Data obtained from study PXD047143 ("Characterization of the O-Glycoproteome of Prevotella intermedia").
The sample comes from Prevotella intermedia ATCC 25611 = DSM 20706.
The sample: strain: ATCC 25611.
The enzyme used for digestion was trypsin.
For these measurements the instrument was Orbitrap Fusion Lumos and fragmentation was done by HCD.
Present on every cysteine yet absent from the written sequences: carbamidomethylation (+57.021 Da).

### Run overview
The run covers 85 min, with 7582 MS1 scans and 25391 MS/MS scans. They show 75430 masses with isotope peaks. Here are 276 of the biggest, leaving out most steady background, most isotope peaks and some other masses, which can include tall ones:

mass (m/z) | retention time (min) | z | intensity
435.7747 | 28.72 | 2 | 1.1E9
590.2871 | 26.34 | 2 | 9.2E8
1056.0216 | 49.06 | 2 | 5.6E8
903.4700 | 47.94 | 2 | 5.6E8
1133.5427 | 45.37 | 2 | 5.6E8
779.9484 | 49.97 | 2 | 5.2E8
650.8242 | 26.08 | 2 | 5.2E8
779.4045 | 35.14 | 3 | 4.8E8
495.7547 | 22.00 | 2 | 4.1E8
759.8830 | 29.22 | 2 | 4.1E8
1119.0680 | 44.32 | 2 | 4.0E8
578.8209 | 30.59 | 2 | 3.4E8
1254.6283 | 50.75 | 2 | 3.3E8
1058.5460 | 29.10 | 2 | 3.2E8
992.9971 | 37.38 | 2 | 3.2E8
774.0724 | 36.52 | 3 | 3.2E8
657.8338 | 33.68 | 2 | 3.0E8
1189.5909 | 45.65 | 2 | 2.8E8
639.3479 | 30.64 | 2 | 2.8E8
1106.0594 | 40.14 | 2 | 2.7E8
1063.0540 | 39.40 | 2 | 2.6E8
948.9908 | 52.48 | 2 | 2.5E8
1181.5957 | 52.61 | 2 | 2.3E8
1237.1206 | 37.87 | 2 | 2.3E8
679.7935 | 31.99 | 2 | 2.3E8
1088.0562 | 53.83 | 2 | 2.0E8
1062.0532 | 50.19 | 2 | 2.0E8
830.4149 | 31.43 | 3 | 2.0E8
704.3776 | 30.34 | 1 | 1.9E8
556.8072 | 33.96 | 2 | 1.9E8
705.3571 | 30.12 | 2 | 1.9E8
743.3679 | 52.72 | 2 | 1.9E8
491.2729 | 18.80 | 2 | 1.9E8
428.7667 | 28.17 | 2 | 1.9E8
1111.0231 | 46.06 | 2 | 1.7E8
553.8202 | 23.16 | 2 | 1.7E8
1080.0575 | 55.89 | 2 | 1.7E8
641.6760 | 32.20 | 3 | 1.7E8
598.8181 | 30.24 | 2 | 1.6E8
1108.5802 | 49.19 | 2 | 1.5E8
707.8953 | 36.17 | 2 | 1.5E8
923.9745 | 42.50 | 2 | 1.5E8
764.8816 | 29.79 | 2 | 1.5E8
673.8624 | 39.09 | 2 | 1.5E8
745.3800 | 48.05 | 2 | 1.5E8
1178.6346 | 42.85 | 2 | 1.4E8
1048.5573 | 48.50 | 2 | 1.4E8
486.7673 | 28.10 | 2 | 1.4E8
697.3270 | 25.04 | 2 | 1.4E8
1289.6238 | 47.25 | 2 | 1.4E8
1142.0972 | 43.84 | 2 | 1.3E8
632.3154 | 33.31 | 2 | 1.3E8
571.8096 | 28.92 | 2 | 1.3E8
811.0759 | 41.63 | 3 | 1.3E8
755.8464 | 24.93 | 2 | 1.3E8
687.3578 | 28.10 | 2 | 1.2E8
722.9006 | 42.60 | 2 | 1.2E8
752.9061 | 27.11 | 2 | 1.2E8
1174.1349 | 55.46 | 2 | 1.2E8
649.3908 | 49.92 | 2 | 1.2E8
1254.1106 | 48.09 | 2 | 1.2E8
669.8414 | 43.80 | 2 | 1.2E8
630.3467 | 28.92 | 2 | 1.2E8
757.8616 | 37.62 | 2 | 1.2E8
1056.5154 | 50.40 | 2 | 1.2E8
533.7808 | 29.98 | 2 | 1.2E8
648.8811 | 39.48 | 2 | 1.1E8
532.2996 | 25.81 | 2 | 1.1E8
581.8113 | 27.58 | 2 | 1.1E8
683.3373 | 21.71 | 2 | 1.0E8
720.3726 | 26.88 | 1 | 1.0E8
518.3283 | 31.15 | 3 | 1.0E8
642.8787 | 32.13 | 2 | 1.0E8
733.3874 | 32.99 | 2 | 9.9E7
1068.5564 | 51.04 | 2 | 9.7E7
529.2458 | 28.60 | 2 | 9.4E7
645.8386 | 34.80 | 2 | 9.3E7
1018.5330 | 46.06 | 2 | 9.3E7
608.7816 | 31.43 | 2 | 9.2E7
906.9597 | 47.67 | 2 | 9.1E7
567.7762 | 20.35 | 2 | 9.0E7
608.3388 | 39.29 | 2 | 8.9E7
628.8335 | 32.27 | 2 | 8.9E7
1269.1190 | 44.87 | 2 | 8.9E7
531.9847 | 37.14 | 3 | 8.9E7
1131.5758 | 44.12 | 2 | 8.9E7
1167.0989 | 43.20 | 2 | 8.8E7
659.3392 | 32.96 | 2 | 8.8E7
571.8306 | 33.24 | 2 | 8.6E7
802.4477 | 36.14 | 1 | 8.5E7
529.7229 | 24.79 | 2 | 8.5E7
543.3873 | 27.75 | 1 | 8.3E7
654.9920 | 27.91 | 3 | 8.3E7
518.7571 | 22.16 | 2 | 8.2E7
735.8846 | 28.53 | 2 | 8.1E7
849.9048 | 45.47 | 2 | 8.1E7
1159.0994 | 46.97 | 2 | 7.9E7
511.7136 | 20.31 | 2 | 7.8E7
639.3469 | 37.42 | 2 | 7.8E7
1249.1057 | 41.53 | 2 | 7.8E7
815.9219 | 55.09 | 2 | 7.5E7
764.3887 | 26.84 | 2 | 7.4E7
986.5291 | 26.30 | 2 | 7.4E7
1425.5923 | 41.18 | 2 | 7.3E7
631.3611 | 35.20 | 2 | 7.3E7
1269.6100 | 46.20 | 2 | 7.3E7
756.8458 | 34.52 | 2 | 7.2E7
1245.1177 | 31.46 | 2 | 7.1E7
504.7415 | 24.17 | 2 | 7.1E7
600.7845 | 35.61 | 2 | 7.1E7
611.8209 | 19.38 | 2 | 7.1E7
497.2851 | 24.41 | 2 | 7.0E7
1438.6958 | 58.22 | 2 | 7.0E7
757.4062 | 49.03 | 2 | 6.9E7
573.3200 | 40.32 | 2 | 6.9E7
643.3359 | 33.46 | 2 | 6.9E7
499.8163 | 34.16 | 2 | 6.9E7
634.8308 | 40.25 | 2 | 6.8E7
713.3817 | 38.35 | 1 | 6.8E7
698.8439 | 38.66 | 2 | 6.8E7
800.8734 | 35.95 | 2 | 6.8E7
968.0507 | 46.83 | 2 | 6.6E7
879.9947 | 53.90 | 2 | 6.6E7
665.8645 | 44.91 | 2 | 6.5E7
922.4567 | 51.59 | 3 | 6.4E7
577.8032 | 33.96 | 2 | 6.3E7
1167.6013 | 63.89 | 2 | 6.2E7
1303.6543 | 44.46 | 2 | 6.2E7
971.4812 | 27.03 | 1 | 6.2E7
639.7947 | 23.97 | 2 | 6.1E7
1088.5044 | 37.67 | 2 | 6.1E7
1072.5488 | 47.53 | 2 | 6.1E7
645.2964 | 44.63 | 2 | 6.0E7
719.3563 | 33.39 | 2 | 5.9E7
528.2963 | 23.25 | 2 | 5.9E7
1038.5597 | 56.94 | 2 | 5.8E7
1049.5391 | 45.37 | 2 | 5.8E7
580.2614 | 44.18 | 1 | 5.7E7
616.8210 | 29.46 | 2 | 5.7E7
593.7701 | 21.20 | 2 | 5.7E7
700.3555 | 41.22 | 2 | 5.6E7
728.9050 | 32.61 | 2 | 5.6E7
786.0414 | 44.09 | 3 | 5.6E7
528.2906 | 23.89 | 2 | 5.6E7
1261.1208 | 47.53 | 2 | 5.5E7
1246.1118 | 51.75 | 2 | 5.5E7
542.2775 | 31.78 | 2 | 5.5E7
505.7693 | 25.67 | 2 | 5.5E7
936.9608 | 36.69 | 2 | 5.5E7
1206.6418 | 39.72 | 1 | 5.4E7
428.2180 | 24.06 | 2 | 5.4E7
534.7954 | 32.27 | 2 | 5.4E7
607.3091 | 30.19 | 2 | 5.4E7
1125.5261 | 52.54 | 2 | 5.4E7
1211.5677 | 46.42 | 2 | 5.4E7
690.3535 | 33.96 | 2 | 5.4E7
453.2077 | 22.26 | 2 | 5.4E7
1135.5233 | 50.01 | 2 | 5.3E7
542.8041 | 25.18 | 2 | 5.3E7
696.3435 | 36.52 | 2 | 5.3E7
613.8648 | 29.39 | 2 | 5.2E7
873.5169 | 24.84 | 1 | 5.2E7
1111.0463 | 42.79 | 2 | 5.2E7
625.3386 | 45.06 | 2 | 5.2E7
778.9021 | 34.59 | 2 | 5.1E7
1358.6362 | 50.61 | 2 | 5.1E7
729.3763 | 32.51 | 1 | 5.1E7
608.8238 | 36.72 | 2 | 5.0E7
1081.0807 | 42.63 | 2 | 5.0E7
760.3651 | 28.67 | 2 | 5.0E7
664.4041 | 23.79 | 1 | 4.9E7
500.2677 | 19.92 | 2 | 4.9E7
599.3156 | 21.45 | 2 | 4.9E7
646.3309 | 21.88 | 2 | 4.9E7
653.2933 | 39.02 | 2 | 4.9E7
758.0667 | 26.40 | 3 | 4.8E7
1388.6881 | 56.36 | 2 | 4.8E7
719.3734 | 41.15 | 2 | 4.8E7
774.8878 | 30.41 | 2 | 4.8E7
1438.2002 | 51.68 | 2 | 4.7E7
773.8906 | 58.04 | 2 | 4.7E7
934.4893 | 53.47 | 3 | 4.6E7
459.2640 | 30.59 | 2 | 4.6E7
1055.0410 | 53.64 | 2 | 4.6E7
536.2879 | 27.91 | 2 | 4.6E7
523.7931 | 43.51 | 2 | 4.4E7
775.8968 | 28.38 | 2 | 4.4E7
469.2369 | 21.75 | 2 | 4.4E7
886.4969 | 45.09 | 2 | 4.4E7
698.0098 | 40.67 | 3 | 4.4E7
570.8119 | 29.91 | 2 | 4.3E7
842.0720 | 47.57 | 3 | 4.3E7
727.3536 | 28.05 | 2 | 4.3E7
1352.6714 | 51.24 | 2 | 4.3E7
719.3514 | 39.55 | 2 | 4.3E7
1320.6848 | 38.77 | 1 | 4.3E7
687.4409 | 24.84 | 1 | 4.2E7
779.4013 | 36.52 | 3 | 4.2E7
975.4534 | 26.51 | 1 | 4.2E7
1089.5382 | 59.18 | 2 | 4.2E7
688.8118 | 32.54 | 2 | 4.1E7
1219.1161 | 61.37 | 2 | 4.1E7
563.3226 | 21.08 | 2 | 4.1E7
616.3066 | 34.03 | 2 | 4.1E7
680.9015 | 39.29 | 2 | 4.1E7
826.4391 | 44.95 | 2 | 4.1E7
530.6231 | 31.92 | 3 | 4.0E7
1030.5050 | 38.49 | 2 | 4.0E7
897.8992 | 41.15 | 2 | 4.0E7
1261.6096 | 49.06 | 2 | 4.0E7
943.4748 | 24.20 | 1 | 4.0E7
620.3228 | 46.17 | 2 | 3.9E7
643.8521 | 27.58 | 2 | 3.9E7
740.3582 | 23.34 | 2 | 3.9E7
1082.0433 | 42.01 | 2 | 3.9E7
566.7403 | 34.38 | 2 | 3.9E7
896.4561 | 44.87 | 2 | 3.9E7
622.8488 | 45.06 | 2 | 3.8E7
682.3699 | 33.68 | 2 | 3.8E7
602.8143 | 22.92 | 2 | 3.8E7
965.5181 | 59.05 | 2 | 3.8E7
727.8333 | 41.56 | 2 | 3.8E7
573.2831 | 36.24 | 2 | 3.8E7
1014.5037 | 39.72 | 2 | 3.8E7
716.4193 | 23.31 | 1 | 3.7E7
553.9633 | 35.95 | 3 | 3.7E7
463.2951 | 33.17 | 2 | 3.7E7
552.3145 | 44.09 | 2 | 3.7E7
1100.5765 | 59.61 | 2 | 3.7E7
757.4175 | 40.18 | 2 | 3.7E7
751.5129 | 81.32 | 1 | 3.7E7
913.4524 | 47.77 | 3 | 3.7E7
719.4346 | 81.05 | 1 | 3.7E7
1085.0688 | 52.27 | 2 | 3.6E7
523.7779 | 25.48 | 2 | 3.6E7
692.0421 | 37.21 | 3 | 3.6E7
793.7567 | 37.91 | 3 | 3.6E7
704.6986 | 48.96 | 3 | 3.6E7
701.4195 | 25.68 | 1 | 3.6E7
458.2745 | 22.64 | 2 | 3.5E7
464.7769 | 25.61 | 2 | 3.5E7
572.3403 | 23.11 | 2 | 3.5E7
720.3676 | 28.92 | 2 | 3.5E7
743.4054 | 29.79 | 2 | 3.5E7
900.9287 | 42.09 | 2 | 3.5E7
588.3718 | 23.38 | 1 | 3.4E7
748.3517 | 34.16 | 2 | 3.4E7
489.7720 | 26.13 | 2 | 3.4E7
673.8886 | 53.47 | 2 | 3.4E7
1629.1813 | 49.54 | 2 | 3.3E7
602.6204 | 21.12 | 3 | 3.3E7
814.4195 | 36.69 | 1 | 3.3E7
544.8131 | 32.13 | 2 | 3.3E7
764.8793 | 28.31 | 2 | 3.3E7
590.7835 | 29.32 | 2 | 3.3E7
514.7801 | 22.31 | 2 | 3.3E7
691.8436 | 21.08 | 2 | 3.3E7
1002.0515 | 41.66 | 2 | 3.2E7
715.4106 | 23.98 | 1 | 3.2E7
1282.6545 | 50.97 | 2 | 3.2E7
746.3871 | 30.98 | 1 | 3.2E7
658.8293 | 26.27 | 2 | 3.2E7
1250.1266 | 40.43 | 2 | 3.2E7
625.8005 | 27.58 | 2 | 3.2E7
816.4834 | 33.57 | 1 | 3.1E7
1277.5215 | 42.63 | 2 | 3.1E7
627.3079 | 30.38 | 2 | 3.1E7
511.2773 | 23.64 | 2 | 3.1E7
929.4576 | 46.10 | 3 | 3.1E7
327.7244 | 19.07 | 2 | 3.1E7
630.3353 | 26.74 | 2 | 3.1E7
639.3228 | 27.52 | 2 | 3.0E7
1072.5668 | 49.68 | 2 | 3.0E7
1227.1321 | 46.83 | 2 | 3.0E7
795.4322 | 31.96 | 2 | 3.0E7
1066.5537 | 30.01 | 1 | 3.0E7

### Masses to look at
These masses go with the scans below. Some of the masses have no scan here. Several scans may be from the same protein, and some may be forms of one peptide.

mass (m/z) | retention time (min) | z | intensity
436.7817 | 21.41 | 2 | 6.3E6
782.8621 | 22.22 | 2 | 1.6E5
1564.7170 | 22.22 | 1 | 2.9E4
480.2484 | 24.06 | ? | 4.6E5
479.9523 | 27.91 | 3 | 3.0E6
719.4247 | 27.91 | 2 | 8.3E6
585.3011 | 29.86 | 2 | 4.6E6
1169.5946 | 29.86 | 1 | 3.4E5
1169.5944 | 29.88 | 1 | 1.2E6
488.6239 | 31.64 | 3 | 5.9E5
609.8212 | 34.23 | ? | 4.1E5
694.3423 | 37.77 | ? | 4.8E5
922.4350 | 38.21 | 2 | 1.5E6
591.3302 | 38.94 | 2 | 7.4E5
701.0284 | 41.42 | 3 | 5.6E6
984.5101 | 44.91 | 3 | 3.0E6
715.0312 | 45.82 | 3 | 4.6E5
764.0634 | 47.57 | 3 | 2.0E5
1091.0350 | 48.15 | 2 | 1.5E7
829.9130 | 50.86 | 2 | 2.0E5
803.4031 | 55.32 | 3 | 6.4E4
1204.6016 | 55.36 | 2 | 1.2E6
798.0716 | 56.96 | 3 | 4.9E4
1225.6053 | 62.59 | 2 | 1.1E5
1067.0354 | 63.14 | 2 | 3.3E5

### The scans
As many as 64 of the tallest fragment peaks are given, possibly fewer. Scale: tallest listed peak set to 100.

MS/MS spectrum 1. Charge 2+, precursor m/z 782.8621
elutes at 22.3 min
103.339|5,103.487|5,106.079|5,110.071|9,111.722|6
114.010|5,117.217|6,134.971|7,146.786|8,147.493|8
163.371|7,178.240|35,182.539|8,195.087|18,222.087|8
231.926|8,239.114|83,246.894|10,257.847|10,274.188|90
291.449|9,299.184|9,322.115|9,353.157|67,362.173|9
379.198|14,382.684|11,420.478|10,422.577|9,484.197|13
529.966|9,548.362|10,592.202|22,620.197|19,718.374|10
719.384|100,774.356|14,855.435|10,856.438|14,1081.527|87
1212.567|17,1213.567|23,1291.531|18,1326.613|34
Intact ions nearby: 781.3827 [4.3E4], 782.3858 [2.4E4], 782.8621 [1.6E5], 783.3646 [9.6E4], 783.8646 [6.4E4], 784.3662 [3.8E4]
Assignments:
- H immonium, 110.071
- b2, 239.114
- y2, 274.188
- b3, 353.157
- b4, 484.197
- y6, 718.374
- p-17^2+, 774.356
- y7, 855.435
- y9, 1081.527
- y10, 1212.567
- y10 M+1, 1213.567
- b11, 1291.531
- y11, 1326.613
Top hit: THNMPEHSIEDVR
Probability correct: 99%
Runners-up: none close

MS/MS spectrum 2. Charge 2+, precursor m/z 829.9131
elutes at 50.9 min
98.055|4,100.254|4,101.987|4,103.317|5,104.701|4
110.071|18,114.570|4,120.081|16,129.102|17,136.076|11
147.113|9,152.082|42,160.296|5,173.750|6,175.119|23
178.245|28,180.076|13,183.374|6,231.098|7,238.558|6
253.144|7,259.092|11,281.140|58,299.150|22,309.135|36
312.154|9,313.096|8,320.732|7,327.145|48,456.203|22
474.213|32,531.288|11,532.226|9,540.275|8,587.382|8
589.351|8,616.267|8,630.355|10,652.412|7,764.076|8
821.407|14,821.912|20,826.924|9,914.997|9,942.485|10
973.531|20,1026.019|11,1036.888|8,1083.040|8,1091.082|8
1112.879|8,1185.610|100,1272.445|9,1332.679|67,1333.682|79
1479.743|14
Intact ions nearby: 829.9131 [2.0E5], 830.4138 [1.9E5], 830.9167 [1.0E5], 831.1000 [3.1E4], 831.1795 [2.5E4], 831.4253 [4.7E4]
Assignments:
- H immonium, 110.071
- F immonium, 120.081
- a1, 152.082
- y1, 175.119
- b1, 180.076
- a2, 299.150
- b2-18, 309.135
- b2, 327.145
- b3-18, 456.203
- b3, 474.213
- y5, 531.288
- y6, 630.355
- y9, 973.531
- y11, 1185.610
- y12, 1332.679
- y12 M+1, 1333.682
- y13, 1479.743
Top hit: (ac)-HFFPDTIEVAIGDR
Probability correct: 85%
Runners-up: something unlisted [15%]

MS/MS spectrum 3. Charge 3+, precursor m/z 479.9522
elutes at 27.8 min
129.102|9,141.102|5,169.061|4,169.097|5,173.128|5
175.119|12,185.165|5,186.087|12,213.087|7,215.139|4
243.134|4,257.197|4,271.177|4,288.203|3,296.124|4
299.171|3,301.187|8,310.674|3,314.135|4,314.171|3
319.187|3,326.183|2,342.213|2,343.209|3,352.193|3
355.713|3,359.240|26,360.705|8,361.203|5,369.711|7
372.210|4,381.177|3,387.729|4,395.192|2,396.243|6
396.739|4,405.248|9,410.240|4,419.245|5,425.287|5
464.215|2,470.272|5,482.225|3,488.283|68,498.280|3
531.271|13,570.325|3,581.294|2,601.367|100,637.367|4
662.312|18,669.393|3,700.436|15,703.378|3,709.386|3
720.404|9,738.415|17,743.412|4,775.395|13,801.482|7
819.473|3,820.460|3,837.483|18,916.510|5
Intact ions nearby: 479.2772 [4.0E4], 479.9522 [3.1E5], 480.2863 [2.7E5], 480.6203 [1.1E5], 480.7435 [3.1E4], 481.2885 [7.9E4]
Assignments:
- b2^2+, 129.102
- internal PA-28, 141.102
- internal PA, 169.097
- y1, 175.119
- internal PD, 213.087
- internal IE-28, 215.139
- internal IE, 243.134
- b2, 257.197
- y2-17, 271.177
- y2, 288.203
- internal PDT-18, 296.124
- y5^2+, 301.187
- b6-17^2+, 310.674
- internal PDT, 314.135
- internal IEA, 314.171
- b6^2+, 319.187
- y3-17, 342.213
- y3, 359.240
- b7-18^2+, 360.705
- b7^2+, 369.711
- internal PAPD, 381.177
- b8-18^2+, 410.240
- b8^2+, 419.245
- b4, 425.287
- y4-18, 470.272
- internal PAPDT, 482.225
- y4, 488.283
- y9-18^2+, 498.280
- internal PAPDTV, 581.294
- y5, 601.367
- b6, 637.367
- y6, 700.436
- b7-18, 720.404
- b7, 738.415
- y7, 801.482
- b8-18, 819.473
- b8-17, 820.460
- b8, 837.483
- y8, 916.510
Top hit: KKPAPDTVIEALR
Probability correct: 99%
Runners-up: none close

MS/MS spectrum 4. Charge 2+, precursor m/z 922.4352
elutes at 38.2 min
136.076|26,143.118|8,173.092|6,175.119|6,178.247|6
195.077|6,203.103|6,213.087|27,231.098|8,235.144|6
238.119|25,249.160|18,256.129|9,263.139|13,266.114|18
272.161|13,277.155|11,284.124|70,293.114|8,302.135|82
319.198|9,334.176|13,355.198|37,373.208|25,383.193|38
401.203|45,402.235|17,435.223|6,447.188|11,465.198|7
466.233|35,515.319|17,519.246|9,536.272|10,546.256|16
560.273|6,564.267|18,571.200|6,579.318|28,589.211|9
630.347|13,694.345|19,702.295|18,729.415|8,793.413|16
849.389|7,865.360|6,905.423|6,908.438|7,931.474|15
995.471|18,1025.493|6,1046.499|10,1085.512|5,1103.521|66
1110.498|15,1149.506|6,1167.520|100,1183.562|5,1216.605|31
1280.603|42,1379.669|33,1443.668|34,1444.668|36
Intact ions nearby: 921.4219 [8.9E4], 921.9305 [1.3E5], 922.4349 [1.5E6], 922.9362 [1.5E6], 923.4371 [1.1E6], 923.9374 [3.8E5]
Assignments:
- Y immonium, 136.076
- internal TA, 173.092
- a2, 203.103
- b2-18, 213.087
- b2, 231.098
- internal VY-28, 235.144
- internal YI-28, 249.160
- internal VY, 263.139
- internal TAV, 272.161
- internal YI, 277.155
- b3-18, 284.124
- b3, 302.135
- y3, 319.198
- internal AVY, 334.176
- a4, 373.208
- b4-18, 383.193
- b4, 401.203
- y4-64, 402.235
- internal TAVY, 435.223
- y4, 466.233
- y5-64, 515.319
- a5, 536.272
- b5-18, 546.256
- b5, 564.267
- y5, 579.318
- y6-64, 630.347
- y6, 694.345
- y7-64, 729.415
- y7, 793.413
- y8, 908.438
- y9-64, 931.474
- y9, 995.471
- y10-64, 1046.499
- y11-64, 1103.521
- y10, 1110.498
- y11-18, 1149.506
- y11, 1167.520
- y12-64, 1216.605
- y12, 1280.603
- y13-64, 1379.669
- y13, 1443.668
- y13 M+1, 1444.668
Top hit: ETAVYIGDSDVDIM(ox)TAK
Probability correct: 99%
Runners-up: none close

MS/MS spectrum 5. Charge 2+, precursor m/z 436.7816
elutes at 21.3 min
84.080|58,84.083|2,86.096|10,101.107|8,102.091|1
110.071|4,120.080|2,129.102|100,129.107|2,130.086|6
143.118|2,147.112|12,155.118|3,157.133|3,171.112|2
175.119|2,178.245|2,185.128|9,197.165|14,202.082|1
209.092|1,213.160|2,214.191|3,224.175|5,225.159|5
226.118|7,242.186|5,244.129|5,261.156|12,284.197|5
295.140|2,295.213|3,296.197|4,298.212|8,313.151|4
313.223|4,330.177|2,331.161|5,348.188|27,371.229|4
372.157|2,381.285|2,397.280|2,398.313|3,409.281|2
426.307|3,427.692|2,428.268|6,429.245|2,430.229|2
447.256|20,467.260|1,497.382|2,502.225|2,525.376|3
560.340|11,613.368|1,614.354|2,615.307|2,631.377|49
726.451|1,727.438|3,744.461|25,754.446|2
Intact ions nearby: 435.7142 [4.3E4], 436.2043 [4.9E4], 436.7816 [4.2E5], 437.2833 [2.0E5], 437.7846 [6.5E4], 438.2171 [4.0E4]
Assignments:
- K-17 immonium, 84.080
- L/I immonium, 86.096
- a1, 101.107
- y1-18, 129.102
- y1-17, 130.086
- y1, 147.112
- internal LA-28, 157.133
- internal LA, 185.128
- internal SN, 202.082
- internal IV, 213.160
- a2, 214.191
- b2-18, 224.175
- b2-17, 225.159
- b2, 242.186
- y2-17, 244.129
- y2, 261.156
- internal AIV, 284.197
- b3-18, 295.213
- b3-17, 296.197
- internal LAI, 298.212
- b3, 313.223
- y3-18, 330.177
- y3-17, 331.161
- y3, 348.188
- internal AIVS, 371.229
- internal LAIV, 397.280
- a4, 398.313
- b4-17, 409.281
- b4, 426.307
- p-17^2+, 428.268
- y4-18, 429.245
- y4-17, 430.229
- y4, 447.256
- a5, 497.382
- b5, 525.376
- y5, 560.340
- y6-18, 613.368
- y6-17, 614.354
- y6, 631.377
- b7, 726.451
- y7-17, 727.438
- y7, 744.461
Top hit: KLAIVSNK
Probability correct: 99%
Runners-up: none close

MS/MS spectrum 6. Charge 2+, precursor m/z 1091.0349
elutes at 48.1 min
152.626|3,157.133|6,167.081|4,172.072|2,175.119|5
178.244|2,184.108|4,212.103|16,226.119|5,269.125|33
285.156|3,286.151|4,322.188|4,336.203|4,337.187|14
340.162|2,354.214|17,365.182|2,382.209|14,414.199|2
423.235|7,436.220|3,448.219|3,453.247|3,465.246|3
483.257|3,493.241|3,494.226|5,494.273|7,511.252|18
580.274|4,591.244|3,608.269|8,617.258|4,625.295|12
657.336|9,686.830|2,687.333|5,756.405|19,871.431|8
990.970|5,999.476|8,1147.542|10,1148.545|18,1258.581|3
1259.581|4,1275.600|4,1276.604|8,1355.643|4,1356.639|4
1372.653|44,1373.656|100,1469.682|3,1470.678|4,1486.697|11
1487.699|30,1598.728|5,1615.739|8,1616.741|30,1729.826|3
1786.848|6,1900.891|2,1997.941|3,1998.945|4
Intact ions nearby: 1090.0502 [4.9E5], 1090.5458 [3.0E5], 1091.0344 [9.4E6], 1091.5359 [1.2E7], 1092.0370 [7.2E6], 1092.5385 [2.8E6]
Assignments:
- a2, 157.133
- y1, 175.119
- internal PNG, 269.125
- internal NGI, 285.156
- y2, 322.188
- internal NPQ, 340.162
- internal IPNG, 382.209
- internal NGIE, 414.199
- y3, 423.235
- b5-17, 436.220
- b5, 453.247
- y4, 494.273
- internal PNGIE, 511.252
- internal PQFED, 617.258
- internal PNGIEN, 625.295
- y5, 657.336
- y11^2+, 686.830
- y6, 756.405
- y7, 871.431
- y9, 1147.542
- y10-17, 1258.581
- y10, 1275.600
- y11, 1372.653
- y12-17, 1469.682
- y12-17 M+1, 1470.678
- y12, 1486.697
- y13, 1615.739
Top hit: AIPNGIENPQFEDVYATFR
Probability correct: 99%
Runners-up: none close

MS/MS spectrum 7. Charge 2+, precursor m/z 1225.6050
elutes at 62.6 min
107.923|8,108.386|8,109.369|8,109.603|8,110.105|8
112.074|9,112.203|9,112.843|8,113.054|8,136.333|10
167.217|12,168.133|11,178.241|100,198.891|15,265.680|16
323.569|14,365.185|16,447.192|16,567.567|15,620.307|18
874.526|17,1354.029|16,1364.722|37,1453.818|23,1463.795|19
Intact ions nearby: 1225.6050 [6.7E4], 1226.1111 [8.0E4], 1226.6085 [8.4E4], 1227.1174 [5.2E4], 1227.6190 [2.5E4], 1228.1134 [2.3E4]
Assignments:
- b3, 447.192
- y8, 874.526
- y12, 1364.722
- y13, 1463.795
Top hit: (ac)-M(ox)KEFETYVFDLDGTLLETLK
Probability correct: 60%
Runners-up: something unlisted [40%]

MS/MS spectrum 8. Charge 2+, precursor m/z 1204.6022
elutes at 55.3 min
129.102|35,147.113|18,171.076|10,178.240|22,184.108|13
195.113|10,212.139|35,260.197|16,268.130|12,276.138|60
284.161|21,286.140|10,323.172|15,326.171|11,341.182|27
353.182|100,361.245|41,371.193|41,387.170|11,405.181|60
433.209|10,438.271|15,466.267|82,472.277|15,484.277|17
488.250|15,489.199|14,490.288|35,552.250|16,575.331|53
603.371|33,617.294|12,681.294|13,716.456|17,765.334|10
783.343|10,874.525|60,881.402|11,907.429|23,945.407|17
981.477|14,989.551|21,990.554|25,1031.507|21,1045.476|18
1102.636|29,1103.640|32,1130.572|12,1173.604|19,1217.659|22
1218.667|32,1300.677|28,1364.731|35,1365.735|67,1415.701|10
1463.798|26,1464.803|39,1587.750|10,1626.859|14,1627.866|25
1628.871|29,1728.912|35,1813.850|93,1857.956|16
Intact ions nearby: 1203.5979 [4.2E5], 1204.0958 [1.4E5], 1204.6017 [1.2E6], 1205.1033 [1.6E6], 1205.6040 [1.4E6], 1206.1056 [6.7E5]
Assignments:
- y1-18, 129.102
- y1, 147.113
- b2-64, 212.139
- y2, 260.197
- b2, 276.138
- internal LDG, 286.140
- b3-64, 341.182
- y3, 361.245
- b3-18, 387.170
- b3, 405.181
- y4-18, 472.277
- b4-64, 488.250
- y4, 490.288
- b4, 552.250
- y5, 603.371
- b5-64, 617.294
- b5, 681.294
- y6, 716.456
- y8, 874.525
- b7-64, 881.402
- b7, 945.407
- y9, 989.551
- y9 M+1, 990.554
- y10, 1102.636
- y10 M+1, 1103.640
- y11, 1217.659
- y11 M+1, 1218.667
- y12, 1364.731
- y13, 1463.798
- y13 M+1, 1464.803
- y14, 1626.859
- y14 M+1, 1627.866
- y14 M+2, 1628.871
Top hit: M(ox)KEFETYVFDLDGTLLETLK
Probability correct: 99%
Runners-up: none close

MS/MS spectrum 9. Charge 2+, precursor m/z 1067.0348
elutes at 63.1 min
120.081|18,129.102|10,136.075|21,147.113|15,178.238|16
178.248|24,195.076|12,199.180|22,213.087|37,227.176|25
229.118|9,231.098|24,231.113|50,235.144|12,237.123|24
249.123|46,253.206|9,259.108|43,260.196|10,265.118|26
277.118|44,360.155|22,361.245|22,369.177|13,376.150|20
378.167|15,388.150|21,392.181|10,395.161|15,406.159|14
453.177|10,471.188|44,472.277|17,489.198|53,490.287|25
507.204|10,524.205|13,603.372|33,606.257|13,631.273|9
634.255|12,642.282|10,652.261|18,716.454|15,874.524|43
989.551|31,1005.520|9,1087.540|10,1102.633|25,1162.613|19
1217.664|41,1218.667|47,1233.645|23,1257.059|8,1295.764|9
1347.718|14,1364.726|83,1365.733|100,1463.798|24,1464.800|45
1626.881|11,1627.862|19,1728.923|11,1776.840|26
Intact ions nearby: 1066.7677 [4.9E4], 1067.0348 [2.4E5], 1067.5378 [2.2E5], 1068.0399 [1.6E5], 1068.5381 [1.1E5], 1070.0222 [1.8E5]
Relative to scan 8, the neutral mass is about 275.13 Da lighter. Shared peaks include scan 8's y5, y6, y8, y9, y10, y11, y12 and y13. Shifted by that mass: that scan's b4 to 277.118 (b2 here), b5 to 406.159 (b3 here).
Assignments:
- F immonium, 120.081
- y1-18, 129.102
- Y immonium, 136.075
- y1, 147.113
- internal LL-28, 199.180
- internal ET-18, 213.087
- internal LL, 227.176
- internal DL, 229.118
- internal ET, 231.098
- internal TY-28, 237.123
- a2, 249.123
- b2-18, 259.108
- y2, 260.196
- internal TY, 265.118
- b2, 277.118
- y3, 361.245
- a3, 378.167
- b3-18, 388.150
- b3, 406.159
- y4-18, 472.277
- b4-18, 489.198
- y4, 490.287
- b4, 507.204
- y5, 603.372
- b5-18, 652.261
- y6, 716.454
- y8, 874.524
- y9, 989.551
- y10, 1102.633
- y11, 1217.664
- y11 M+1, 1218.667
- y12, 1364.726
- y12 M+1, 1365.733
- y13, 1463.798
Top hit: EFETYVFDLDGTLLETLK
Probability correct: 99%
Runners-up: none close

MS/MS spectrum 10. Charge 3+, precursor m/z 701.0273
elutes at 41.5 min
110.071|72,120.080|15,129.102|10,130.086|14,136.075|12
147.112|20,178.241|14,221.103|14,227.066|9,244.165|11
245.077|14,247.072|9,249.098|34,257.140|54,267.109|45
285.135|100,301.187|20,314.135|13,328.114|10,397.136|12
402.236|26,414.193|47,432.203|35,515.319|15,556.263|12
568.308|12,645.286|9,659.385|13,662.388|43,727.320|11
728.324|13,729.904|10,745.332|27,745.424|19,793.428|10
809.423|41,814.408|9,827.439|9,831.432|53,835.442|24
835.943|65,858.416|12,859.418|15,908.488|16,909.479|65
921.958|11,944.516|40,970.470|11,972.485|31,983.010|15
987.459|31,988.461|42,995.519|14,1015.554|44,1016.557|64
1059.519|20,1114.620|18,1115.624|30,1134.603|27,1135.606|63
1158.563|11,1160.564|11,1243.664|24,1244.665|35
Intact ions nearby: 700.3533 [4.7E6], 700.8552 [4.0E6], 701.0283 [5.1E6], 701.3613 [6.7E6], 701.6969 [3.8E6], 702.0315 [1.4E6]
Assignments:
- H immonium, 110.071
- F immonium, 120.080
- y1-18, 129.102
- y1-17, 130.086
- y1, 147.112
- a2, 257.140
- b2, 285.135
- internal PDT, 314.135
- b3-18, 414.193
- b3, 432.203
- internal PDTIE, 556.263
- y5, 659.385
- b6-18, 727.320
- b6, 745.332
- y7-17, 814.408
- y7, 831.432
- y15^2+, 835.442
- b7, 858.416
- y8, 944.516
- b8, 987.459
- y9, 1015.554
- y10, 1114.620
- y11, 1243.664
- y11 M+1, 1244.665
Top hit: HFFPDTIEVAIGDRENIK
Probability correct: 99%
Runners-up: none close

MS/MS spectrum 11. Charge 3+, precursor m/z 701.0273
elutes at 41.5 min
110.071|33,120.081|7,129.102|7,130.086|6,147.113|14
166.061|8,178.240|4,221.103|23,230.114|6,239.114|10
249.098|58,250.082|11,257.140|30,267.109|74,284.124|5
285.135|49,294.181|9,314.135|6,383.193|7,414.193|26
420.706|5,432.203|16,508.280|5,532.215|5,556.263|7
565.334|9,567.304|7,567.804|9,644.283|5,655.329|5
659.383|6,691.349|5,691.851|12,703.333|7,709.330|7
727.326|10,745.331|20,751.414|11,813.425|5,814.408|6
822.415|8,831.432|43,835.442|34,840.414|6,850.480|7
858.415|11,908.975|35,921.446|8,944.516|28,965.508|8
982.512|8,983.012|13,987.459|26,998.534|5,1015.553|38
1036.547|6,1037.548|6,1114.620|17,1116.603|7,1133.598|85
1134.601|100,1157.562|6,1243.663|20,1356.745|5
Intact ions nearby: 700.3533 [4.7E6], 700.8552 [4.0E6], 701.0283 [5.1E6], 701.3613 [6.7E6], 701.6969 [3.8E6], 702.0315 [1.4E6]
Same precursor as scan 10 and at about the same time. Recurring here: scan 10's y1, y5, y7, y8, y9, y10, y11 and y15^2+.
Assignments:
- H immonium, 110.071
- F immonium, 120.081
- y1-18, 129.102
- y1-17, 130.086
- y1, 147.113
- a2, 257.140
- b2, 285.135
- internal PDT, 314.135
- b3-18, 414.193
- b7-18^2+, 420.706
- b3, 432.203
- y9^2+, 508.280
- internal PDTIE, 556.263
- b5, 644.283
- b12-18^2+, 655.329
- y5, 659.383
- b6-18, 727.326
- b6, 745.331
- y7-18, 813.425
- y7-17, 814.408
- y7, 831.432
- y15^2+, 835.442
- b7, 858.415
- y16^2+, 908.975
- b16^2+, 921.446
- y8, 944.516
- y17^2+, 982.512
- y17^2+ M+1, 983.012
- b8, 987.459
- y9-17, 998.534
- y9, 1015.553
- y10, 1114.620
- b10, 1157.562
- y11, 1243.663
- y12, 1356.745
Top hit: HFFPDTIEVAIGDRENIK
Probability correct: 99%
Runners-up: none close
Apparently also in the isolation window: EHPADVWGTIFK, 2+, precursor 700.36. Ions: b2 267.109, y2 294.181, y5 565.334, y6 751.414, y7 850.480, y8 965.508, y9 1036.547, y10 1133.598

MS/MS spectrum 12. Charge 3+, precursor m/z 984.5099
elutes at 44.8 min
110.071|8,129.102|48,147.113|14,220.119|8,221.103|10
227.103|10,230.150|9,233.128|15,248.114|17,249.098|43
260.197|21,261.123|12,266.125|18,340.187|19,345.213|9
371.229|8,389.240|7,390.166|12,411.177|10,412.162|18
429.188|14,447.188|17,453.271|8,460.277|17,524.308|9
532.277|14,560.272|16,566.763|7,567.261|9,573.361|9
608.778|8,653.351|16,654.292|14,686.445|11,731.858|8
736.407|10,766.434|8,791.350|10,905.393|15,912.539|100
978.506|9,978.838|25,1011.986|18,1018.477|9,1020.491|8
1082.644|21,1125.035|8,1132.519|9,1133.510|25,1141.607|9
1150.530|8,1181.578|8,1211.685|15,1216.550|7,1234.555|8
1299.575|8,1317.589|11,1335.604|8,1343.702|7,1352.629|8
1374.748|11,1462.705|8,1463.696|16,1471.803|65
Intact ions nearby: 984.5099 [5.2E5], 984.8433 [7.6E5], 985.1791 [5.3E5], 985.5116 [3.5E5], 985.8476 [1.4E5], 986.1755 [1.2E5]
Assignments:
- H immonium, 110.071
- y1-18, 129.102
- y1, 147.113
- internal PE, 227.103
- internal TK, 230.150
- internal PY-28, 233.128
- b2-18, 248.114
- b2-17, 249.098
- y2, 260.197
- internal PY, 261.123
- b2, 266.125
- internal IPE, 340.187
- y3-18, 371.229
- y3, 389.240
- internal PYE, 390.166
- b3-18, 411.177
- b3-17, 412.162
- b3, 429.188
- internal PYEG, 447.188
- internal IPEL, 453.271
- y4, 460.277
- internal PELLA, 524.308
- internal PYEGI, 560.272
- b9-18^2+, 566.763
- b9-18^2+ M+1, 567.261
- y5, 573.361
- internal PELLAE, 653.351
- b5-17, 654.292
- y6, 686.445
- b12-18^2+, 731.858
- y13^2+, 736.407
- b6-17, 791.350
- b7-17, 905.393
- y8, 912.539
- p-18^3+, 978.506
- p-17^3+, 978.838
- b17-17^2+, 1011.986
- b8-17, 1018.477
- b17^2+, 1020.491
- y10, 1082.644
- b19-17^2+, 1125.035
- b9-18, 1132.519
- b9-17, 1133.510
- b9, 1150.530
- b20-17^2+, 1181.578
- y11, 1211.685
- b10-17, 1234.555
- b11-17, 1335.604
- y23^2+, 1343.702
- b11, 1352.629
- y12, 1374.748
- b12-18, 1462.705
- b12-17, 1463.696
- y13, 1471.803
Top hit: QHYLEHNLDTTKPYEGIPELLAELK
Probability correct: 99%
Runners-up: none close

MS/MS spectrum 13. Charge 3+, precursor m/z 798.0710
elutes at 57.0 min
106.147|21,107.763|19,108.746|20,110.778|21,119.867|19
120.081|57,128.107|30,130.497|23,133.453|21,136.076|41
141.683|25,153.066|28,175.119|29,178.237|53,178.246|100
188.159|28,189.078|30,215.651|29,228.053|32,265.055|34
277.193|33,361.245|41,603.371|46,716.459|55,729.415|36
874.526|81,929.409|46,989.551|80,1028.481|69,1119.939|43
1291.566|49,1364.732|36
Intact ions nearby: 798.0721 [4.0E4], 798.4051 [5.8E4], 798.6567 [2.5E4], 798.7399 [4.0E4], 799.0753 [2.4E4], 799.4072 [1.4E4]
Relative to scan 8, this peptide measures about 16.00 Da lighter. Shared peaks include scan 8's y3, y5, y6, y8, y9 and y12. Moved by the same mass: scan 8's b7 to 929.409.
Assignments:
- F immonium, 120.081
- Y immonium, 136.076
- y3, 361.245
- y5, 603.371
- y6, 716.459
- y8, 874.526
- b7, 929.409
- y9, 989.551
- b8, 1028.481
- y12, 1364.732
Top hit: MKEFETYVFDLDGTLLETLK
Probability correct: 90%
Runners-up: none close

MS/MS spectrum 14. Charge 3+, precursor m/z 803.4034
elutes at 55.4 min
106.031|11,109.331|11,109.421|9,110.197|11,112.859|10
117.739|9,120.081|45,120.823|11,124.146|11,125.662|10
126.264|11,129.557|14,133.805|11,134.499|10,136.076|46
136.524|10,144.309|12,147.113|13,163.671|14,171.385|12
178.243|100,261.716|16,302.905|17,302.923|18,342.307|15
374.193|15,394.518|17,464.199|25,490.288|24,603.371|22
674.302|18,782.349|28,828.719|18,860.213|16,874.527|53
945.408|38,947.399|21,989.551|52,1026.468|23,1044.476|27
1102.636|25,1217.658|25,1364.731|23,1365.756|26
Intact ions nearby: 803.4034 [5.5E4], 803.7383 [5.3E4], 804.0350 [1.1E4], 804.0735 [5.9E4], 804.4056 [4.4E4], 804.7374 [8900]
Same neutral mass as scan 8, in a different charge state and at about the same time. Recurring here: that scan's y1, y4, y5, y8, y9, y10, y11 and y12.
Assignments:
- F immonium, 120.081
- Y immonium, 136.076
- y1, 147.113
- b7-18^2+, 464.199
- y4, 490.288
- y5, 603.371
- y8, 874.527
- b7, 945.408
- y9, 989.551
- b8-18, 1026.468
- b8, 1044.476
- y10, 1102.636
- y11, 1217.658
- y12, 1364.731
Top hit: M(ox)KEFETYVFDLDGTLLETLK
Probability correct: 99%
Runners-up: none close

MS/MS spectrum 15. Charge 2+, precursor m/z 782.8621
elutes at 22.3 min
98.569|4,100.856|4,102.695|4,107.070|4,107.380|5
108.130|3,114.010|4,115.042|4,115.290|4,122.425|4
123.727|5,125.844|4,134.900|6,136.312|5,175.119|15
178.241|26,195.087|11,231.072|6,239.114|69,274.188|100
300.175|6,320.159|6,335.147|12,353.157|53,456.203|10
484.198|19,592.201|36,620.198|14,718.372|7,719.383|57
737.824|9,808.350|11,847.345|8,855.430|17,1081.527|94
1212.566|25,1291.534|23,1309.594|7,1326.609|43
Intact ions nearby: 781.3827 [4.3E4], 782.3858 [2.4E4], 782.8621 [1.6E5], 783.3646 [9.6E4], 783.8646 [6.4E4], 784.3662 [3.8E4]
Same precursor as scan 1 and at about the same time. Recurring here: that scan's b4, b11, y2, y6, y7, y9, y10 and y11.
Assignments:
- y1, 175.119
- b2, 239.114
- y2, 274.188
- b3-18, 335.147
- b3, 353.157
- a4, 456.203
- b4, 484.198
- y6, 718.372
- b7, 847.345
- y7, 855.430
- y9, 1081.527
- y10, 1212.566
- b11, 1291.534
- y11-17, 1309.594
- y11, 1326.609
Top hit: THNMPEHSIEDVR
Probability correct: 99%
Runners-up: none close

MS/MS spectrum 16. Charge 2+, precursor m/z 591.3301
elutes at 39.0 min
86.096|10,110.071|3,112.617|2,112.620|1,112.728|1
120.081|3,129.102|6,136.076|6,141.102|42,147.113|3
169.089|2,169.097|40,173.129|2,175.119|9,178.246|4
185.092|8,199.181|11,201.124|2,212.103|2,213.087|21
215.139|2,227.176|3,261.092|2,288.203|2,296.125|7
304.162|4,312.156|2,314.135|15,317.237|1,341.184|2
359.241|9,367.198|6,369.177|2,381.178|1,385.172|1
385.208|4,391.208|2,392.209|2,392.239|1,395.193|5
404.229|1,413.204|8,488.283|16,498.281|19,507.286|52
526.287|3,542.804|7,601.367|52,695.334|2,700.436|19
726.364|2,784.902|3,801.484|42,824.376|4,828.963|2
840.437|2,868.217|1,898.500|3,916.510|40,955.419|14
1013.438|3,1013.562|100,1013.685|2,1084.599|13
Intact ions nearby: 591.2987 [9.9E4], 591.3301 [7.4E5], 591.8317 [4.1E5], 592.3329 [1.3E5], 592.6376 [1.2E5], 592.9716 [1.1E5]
Relative to scan 3, the neutral mass is about 256.19 Da lighter. Recurring here: scan 3's y1, y2, y3, y4, y5, y6, y7 and y8. Moved by the same mass: that scan's b4 to 169.097 (b2 here), b6 to 381.178 (b4 here).
Assignments:
- L/I immonium, 86.096
- a2, 141.102
- b2, 169.097
- internal TV-28, 173.129
- y1, 175.119
- internal PD-28, 185.092
- internal TV, 201.124
- internal PD, 213.087
- y2, 288.203
- internal PDT-18, 296.125
- internal PDT, 314.135
- y3, 359.241
- b4, 381.178
- internal APDT, 385.172
- y7-18^2+, 392.239
- internal PDTV, 413.204
- y4, 488.283
- y9-18^2+, 498.281
- y9^2+, 507.286
- internal PDTVI, 526.287
- y10^2+, 542.804
- y5, 601.367
- y6, 700.436
- y7, 801.484
- y8-18, 898.500
- y8, 916.510
- y9, 1013.562
- y10, 1084.599
Top hit: PAPDTVIEALR
Probability correct: 99%
Runners-up: none close

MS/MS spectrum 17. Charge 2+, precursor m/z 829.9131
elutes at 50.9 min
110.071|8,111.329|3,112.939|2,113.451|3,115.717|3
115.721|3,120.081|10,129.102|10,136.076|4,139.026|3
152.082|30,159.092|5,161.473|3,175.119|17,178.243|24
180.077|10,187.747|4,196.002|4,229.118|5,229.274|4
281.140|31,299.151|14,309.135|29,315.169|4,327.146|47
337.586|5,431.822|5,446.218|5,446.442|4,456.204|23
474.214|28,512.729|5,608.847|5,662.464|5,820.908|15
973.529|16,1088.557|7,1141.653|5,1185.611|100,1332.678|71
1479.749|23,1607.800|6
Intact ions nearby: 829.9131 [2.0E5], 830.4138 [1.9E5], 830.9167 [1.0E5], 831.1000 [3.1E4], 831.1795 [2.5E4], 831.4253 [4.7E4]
Assignments:
- H immonium, 110.071
- F immonium, 120.081
- a1, 152.082
- y1, 175.119
- b1, 180.077
- internal EV, 229.118
- a2, 299.151
- b2-18, 309.135
- b2, 327.146
- a3, 446.218
- b3-18, 456.204
- b3, 474.214
- p-18^2+, 820.908
- y9, 973.529
- y10, 1088.557
- y11, 1185.611
- y12, 1332.678
- y13, 1479.749
Top hit: (ac)-HFFPDTIEVAIGDR
Probability correct: 40%
Runners-up: something unlisted [60%]

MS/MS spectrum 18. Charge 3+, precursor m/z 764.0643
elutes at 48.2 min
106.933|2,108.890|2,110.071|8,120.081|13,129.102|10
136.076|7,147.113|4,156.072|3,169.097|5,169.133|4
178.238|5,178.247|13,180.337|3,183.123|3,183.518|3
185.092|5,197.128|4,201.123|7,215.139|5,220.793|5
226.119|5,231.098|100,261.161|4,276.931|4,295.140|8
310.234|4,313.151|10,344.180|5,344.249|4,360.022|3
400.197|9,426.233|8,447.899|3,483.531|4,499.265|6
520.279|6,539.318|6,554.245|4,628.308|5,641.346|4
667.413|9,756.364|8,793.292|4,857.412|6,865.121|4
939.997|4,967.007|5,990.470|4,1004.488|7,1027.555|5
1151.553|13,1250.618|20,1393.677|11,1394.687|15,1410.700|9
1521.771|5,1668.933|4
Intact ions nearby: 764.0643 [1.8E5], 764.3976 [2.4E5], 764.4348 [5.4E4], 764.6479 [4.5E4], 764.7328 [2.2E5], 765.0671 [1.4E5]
Assignments:
- H immonium, 110.071
- F immonium, 120.081
- internal PS, 185.092
- internal LT-18, 197.128
- internal LT, 215.139
- y2, 231.098
- b2, 261.161
- internal PSQ-18, 295.140
- internal PSQ, 313.151
- y3, 344.180
- internal PSQL, 426.233
- internal PSQLL, 539.318
- b5, 628.308
- b7, 756.364
- b8, 857.412
- b9, 1004.488
- b10, 1151.553
- b12, 1393.677
- b12 M+1, 1394.687
- b13, 1521.771
Top hit: FLTEHGATFFIEKPSQLLPD
Probability correct: 98%
Runners-up: none close

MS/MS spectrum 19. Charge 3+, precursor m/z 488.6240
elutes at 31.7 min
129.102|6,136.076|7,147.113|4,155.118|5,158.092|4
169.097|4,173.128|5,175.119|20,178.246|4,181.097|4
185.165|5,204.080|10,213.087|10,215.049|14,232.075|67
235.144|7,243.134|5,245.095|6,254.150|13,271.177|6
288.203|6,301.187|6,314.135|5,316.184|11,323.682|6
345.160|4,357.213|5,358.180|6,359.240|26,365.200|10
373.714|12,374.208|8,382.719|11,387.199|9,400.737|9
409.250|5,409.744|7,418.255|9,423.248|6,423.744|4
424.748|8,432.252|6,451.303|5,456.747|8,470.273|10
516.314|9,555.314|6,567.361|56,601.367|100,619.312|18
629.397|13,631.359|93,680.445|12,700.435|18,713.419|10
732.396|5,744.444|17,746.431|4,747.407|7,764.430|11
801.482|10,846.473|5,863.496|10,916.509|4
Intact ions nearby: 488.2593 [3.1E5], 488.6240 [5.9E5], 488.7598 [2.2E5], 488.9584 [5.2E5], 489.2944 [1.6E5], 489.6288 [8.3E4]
Relative to scan 3, the neutral mass is about 26.02 Da heavier. Shared peaks include scan 3's y1, y2, y3, y5, y5^2+, y6, y7 and y8. Shifted by that mass, divided by the ion's charge: scan 3's b4 to 451.303, b7 to 764.430, b7^2+ to 382.719, b8 to 863.496, b8^2+ to 432.252.
Assignments:
- b1, 155.118
- y1-17, 158.092
- y1, 175.119
- y2-17, 271.177
- y2, 288.203
- y5^2+, 301.187
- internal PDT, 314.135
- b6-17^2+, 323.682
- y3, 359.240
- b7-18^2+, 373.714
- b7-17^2+, 374.208
- b7^2+, 382.719
- b8-18^2+, 423.248
- b8-17^2+, 423.744
- b8^2+, 432.252
- b4, 451.303
- y4-18, 470.273
- y5, 601.367
- y6, 700.435
- b7-17, 747.407
- b7, 764.430
- y7, 801.482
- b8-17, 846.473
- b8, 863.496
- y8, 916.509
Top hit: (+26)-KKPAPDTVIEALR
Probability correct: 75%
Runners-up: something unlisted [25%]

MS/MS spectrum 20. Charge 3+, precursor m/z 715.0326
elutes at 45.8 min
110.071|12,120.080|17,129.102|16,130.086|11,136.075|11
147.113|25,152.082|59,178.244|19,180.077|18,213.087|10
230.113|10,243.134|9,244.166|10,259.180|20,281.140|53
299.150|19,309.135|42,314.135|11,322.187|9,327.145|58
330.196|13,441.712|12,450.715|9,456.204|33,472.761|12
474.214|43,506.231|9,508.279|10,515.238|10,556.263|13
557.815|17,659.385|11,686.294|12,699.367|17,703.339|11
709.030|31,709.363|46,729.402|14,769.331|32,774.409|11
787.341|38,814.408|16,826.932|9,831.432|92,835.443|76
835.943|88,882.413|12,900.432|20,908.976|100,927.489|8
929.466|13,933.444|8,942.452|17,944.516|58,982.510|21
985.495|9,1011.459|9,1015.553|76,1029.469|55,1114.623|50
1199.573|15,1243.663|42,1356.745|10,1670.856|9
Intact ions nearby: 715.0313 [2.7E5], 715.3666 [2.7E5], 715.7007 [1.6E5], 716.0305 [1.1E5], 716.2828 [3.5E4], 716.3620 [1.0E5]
Compared with scan 10, this peptide measures about 42.02 Da heavier. Recurring here: scan 10's y1, y5, y7, y8, y9, y10, y11 and y15^2+. Shifted by that mass: scan 10's b2 to 327.145, b3 to 474.214, b6 to 787.341, b7 to 900.432, b8 to 1029.469.
Assignments:
- H immonium, 110.071
- F immonium, 120.080
- y1-18, 129.102
- y1-17, 130.086
- y1, 147.113
- a1, 152.082
- b1, 180.077
- internal PD, 213.087
- internal IE, 243.134
- a2, 299.150
- b2-18, 309.135
- internal PDT, 314.135
- b2, 327.145
- y5^2+, 330.196
- b7-18^2+, 441.712
- b7^2+, 450.715
- b3-18, 456.204
- y8^2+, 472.761
- b3, 474.214
- b8-18^2+, 506.231
- y9^2+, 508.279
- b8^2+, 515.238
- internal PDTIE, 556.263
- y10^2+, 557.815
- y5, 659.385
- b5, 686.294
- p-18^3+, 709.030
- p-17^3+, 709.363
- y13^2+, 729.402
- b6-18, 769.331
- y6, 774.409
- b6, 787.341
- y7-17, 814.408
- y15-17^2+, 826.932
- y7, 831.432
- y15^2+, 835.443
- y15^2+ M+1, 835.943
- b7-18, 882.413
- b7, 900.432
- y16^2+, 908.976
- y8-17, 927.489
- b16-18^2+, 933.444
- b16^2+, 942.452
- y8, 944.516
- y17^2+, 982.510
- b8-18, 1011.459
- y9, 1015.553
- b8, 1029.469
- y10, 1114.623
- b10, 1199.573
- y11, 1243.663
- y12, 1356.745
Top hit: (ac)-HFFPDTIEVAIGDRENIK
Probability correct: 80%
Runners-up: something unlisted [20%]

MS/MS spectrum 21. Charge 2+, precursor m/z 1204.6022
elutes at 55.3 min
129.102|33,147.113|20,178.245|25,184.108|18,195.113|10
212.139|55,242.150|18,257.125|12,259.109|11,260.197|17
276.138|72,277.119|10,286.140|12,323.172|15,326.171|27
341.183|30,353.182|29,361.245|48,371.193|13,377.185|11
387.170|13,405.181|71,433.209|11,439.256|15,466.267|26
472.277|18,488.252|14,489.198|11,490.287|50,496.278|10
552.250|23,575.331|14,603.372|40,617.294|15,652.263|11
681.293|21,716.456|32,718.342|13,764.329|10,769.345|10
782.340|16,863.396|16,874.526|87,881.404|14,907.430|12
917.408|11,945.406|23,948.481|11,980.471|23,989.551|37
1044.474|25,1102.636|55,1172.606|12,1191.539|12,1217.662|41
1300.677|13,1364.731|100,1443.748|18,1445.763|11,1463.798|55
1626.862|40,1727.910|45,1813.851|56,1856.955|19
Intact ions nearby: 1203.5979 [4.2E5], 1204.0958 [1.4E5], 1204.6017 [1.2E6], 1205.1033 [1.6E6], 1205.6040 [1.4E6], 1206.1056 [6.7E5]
Same precursor as scan 8 and at about the same time. Recurring here: that scan's y6, y8, y9, y10, y11, y12, y13 and y14.
Assignments:
- y1-18, 129.102
- y1, 147.113
- b2-64, 212.139
- b2-17, 259.109
- y2, 260.197
- b2, 276.138
- internal EF, 277.119
- internal LDG, 286.140
- b3-64, 341.183
- y3, 361.245
- a3, 377.185
- b3-18, 387.170
- b3, 405.181
- y4-18, 472.277
- b4-64, 488.252
- y4, 490.287
- b4, 552.250
- y5, 603.372
- b5-64, 617.294
- b5, 681.293
- y6, 716.456
- b6-64, 718.342
- b6-18, 764.329
- b6, 782.340
- y8, 874.526
- b7-64, 881.404
- a7, 917.408
- b7, 945.406
- b8-64, 980.471
- y9, 989.551
- b8, 1044.474
- y10, 1102.636
- p-64^2+, 1172.606
- b9, 1191.539
- y11, 1217.662
- y12, 1364.731
- y13, 1463.798
- y14, 1626.862
- y15, 1727.910
- y16, 1856.955
Top hit: M(ox)KEFETYVFDLDGTLLETLK
Probability correct: 99%
Runners-up: none close

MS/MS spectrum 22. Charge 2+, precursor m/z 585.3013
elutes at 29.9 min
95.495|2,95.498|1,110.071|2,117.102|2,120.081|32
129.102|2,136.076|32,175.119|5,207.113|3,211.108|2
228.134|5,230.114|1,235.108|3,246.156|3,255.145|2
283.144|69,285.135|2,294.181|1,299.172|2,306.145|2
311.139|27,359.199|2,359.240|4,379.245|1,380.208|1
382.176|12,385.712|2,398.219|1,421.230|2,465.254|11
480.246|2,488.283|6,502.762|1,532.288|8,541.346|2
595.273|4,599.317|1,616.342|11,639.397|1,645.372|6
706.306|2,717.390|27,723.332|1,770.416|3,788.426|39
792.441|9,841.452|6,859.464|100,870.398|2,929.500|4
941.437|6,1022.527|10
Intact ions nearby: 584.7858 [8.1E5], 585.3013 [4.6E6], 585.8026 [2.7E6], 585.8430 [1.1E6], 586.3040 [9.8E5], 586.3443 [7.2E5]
Assignments:
- F immonium, 120.081
- Y immonium, 136.076
- y1, 175.119
- internal YA-28, 207.113
- internal TQ, 230.114
- internal YA, 235.108
- y2, 246.156
- a2, 283.144
- internal YAA, 306.145
- b2, 311.139
- y6^2+, 359.199
- y3, 359.240
- b3, 382.176
- y7-18^2+, 385.712
- y8-18^2+, 421.230
- y4, 488.283
- y9-18^2+, 502.762
- y5-17, 599.317
- y5, 616.342
- y6, 717.390
- y7-18, 770.416
- y7, 788.426
- y8-18, 841.452
- y8, 859.464
- y9, 1022.527
Top hit: FYAATQELAR
Probability correct: 99%
Runners-up: none close
Apparently also in the isolation window: KIHFLPPYR, 2+, precursor 585.84. Ions: b3 379.245, y4 532.288, b5 639.397, y5 645.372, y6 792.441, y7 929.500

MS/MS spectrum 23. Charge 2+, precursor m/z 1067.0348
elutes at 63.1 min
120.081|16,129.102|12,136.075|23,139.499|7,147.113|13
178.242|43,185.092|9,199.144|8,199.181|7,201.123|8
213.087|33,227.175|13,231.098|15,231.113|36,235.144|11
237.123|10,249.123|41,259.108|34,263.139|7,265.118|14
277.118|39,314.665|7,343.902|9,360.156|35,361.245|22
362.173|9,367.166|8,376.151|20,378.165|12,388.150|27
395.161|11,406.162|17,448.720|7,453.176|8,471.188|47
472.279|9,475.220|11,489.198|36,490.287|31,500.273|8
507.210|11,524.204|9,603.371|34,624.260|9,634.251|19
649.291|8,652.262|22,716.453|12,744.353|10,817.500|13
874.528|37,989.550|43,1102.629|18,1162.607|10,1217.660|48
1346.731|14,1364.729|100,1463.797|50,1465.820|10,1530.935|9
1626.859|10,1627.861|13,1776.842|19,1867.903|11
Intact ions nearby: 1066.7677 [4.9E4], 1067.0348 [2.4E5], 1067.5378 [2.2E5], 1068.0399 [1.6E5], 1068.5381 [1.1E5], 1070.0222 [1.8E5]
The same precursor as scan 9 and at about the same time. Recurring here: that scan's y5, y6, y8, y9, y10, y11, y12 and y13.
Assignments:
- F immonium, 120.081
- y1-18, 129.102
- Y immonium, 136.075
- y1, 147.113
- internal LL-28, 199.181
- internal ET-18, 213.087
- internal LL, 227.175
- internal ET, 231.098
- internal YV-28, 235.144
- internal TY-28, 237.123
- a2, 249.123
- b2-18, 259.108
- internal YV, 263.139
- internal TY, 265.118
- b2, 277.118
- y3, 361.245
- internal VFD, 362.173
- a3, 378.165
- b3-18, 388.150
- b3, 406.162
- y4-18, 472.279
- b4-18, 489.198
- y4, 490.287
- b4, 507.210
- y5, 603.371
- b5-18, 652.262
- y6, 716.453
- y7, 817.500
- y8, 874.528
- y9, 989.550
- y10, 1102.629
- y11, 1217.660
- y12-18, 1346.731
- y12, 1364.729
- y13, 1463.797
- y14, 1626.859
- y14 M+1, 1627.861
Top hit: EFETYVFDLDGTLLETLK
Probability correct: 99%
Runners-up: none close

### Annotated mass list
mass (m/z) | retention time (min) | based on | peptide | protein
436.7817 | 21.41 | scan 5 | KLAIVSNK | phosphoglycolate phosphatase (A0A2A6EF67)
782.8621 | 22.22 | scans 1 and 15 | THNMPEHSIEDVR | phosphoglycolate phosphatase (A0A2A6EF67)
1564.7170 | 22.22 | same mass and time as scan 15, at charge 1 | THNMPEHSIEDVR | phosphoglycolate phosphatase (A0A2A6EF67)
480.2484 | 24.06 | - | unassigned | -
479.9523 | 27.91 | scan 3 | KKPAPDTVIEALR | phosphoglycolate phosphatase (A0A2A6EF67)
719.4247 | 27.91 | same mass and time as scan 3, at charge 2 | KKPAPDTVIEALR | phosphoglycolate phosphatase (A0A2A6EF67)
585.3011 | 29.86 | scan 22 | FYAATQELAR | phosphoglycolate phosphatase (A0A2A6EF67)
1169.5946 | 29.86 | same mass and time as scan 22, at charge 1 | FYAATQELAR | phosphoglycolate phosphatase (A0A2A6EF67)
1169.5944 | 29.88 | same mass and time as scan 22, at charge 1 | FYAATQELAR | phosphoglycolate phosphatase (A0A2A6EF67)
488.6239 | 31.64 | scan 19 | (+26)-KKPAPDTVIEALR (uncertain) | phosphoglycolate phosphatase (A0A2A6EF67), if the peptide is right
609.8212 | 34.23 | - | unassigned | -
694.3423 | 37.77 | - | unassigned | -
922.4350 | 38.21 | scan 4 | ETAVYIGDSDVDIM(ox)TAK | phosphoglycolate phosphatase (A0A2A6EF67)
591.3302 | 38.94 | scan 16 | PAPDTVIEALR | phosphoglycolate phosphatase (A0A2A6EF67)
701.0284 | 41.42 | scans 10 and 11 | HFFPDTIEVAIGDRENIK | phosphoglycolate phosphatase (A0A2A6EF67)
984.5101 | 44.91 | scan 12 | QHYLEHNLDTTKPYEGIPELLAELK | phosphoglycolate phosphatase (A0A2A6EF67)
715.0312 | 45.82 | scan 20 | (ac)-HFFPDTIEVAIGDRENIK (uncertain) | phosphoglycolate phosphatase (A0A2A6EF67), if the peptide is right
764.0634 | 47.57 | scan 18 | FLTEHGATFFIEKPSQLLPD | a variant or close relative of phosphoglycolate phosphatase (A0A2A6EF67)
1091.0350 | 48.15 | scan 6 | AIPNGIENPQFEDVYATFR | phosphoglycolate phosphatase (A0A2A6EF67)
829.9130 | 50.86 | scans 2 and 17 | (ac)-HFFPDTIEVAIGDR | phosphoglycolate phosphatase (A0A2A6EF67)
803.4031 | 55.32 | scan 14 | M(ox)KEFETYVFDLDGTLLETLK | phosphoglycolate phosphatase (A0A2A6EF67)
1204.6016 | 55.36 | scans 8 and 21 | M(ox)KEFETYVFDLDGTLLETLK | phosphoglycolate phosphatase (A0A2A6EF67)
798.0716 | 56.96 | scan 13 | MKEFETYVFDLDGTLLETLK | phosphoglycolate phosphatase (A0A2A6EF67)
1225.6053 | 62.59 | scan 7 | (ac)-M(ox)KEFETYVFDLDGTLLETLK (uncertain) | phosphoglycolate phosphatase (A0A2A6EF67), if the peptide is right
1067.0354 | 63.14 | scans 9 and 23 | EFETYVFDLDGTLLETLK | phosphoglycolate phosphatase (A0A2A6EF67)

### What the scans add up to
- Scans 1, 2, 3, 4, 5, 6, 8, 9, 10, 11, 12, 13, 14, 15, 16, 18, 21, 22 and 23: 13 peptides of phosphoglycolate phosphatase (CLI71_07920, A0A2A6EF67) or of its close relatives. Scans 7, 17, 19 and 20 may belong here too.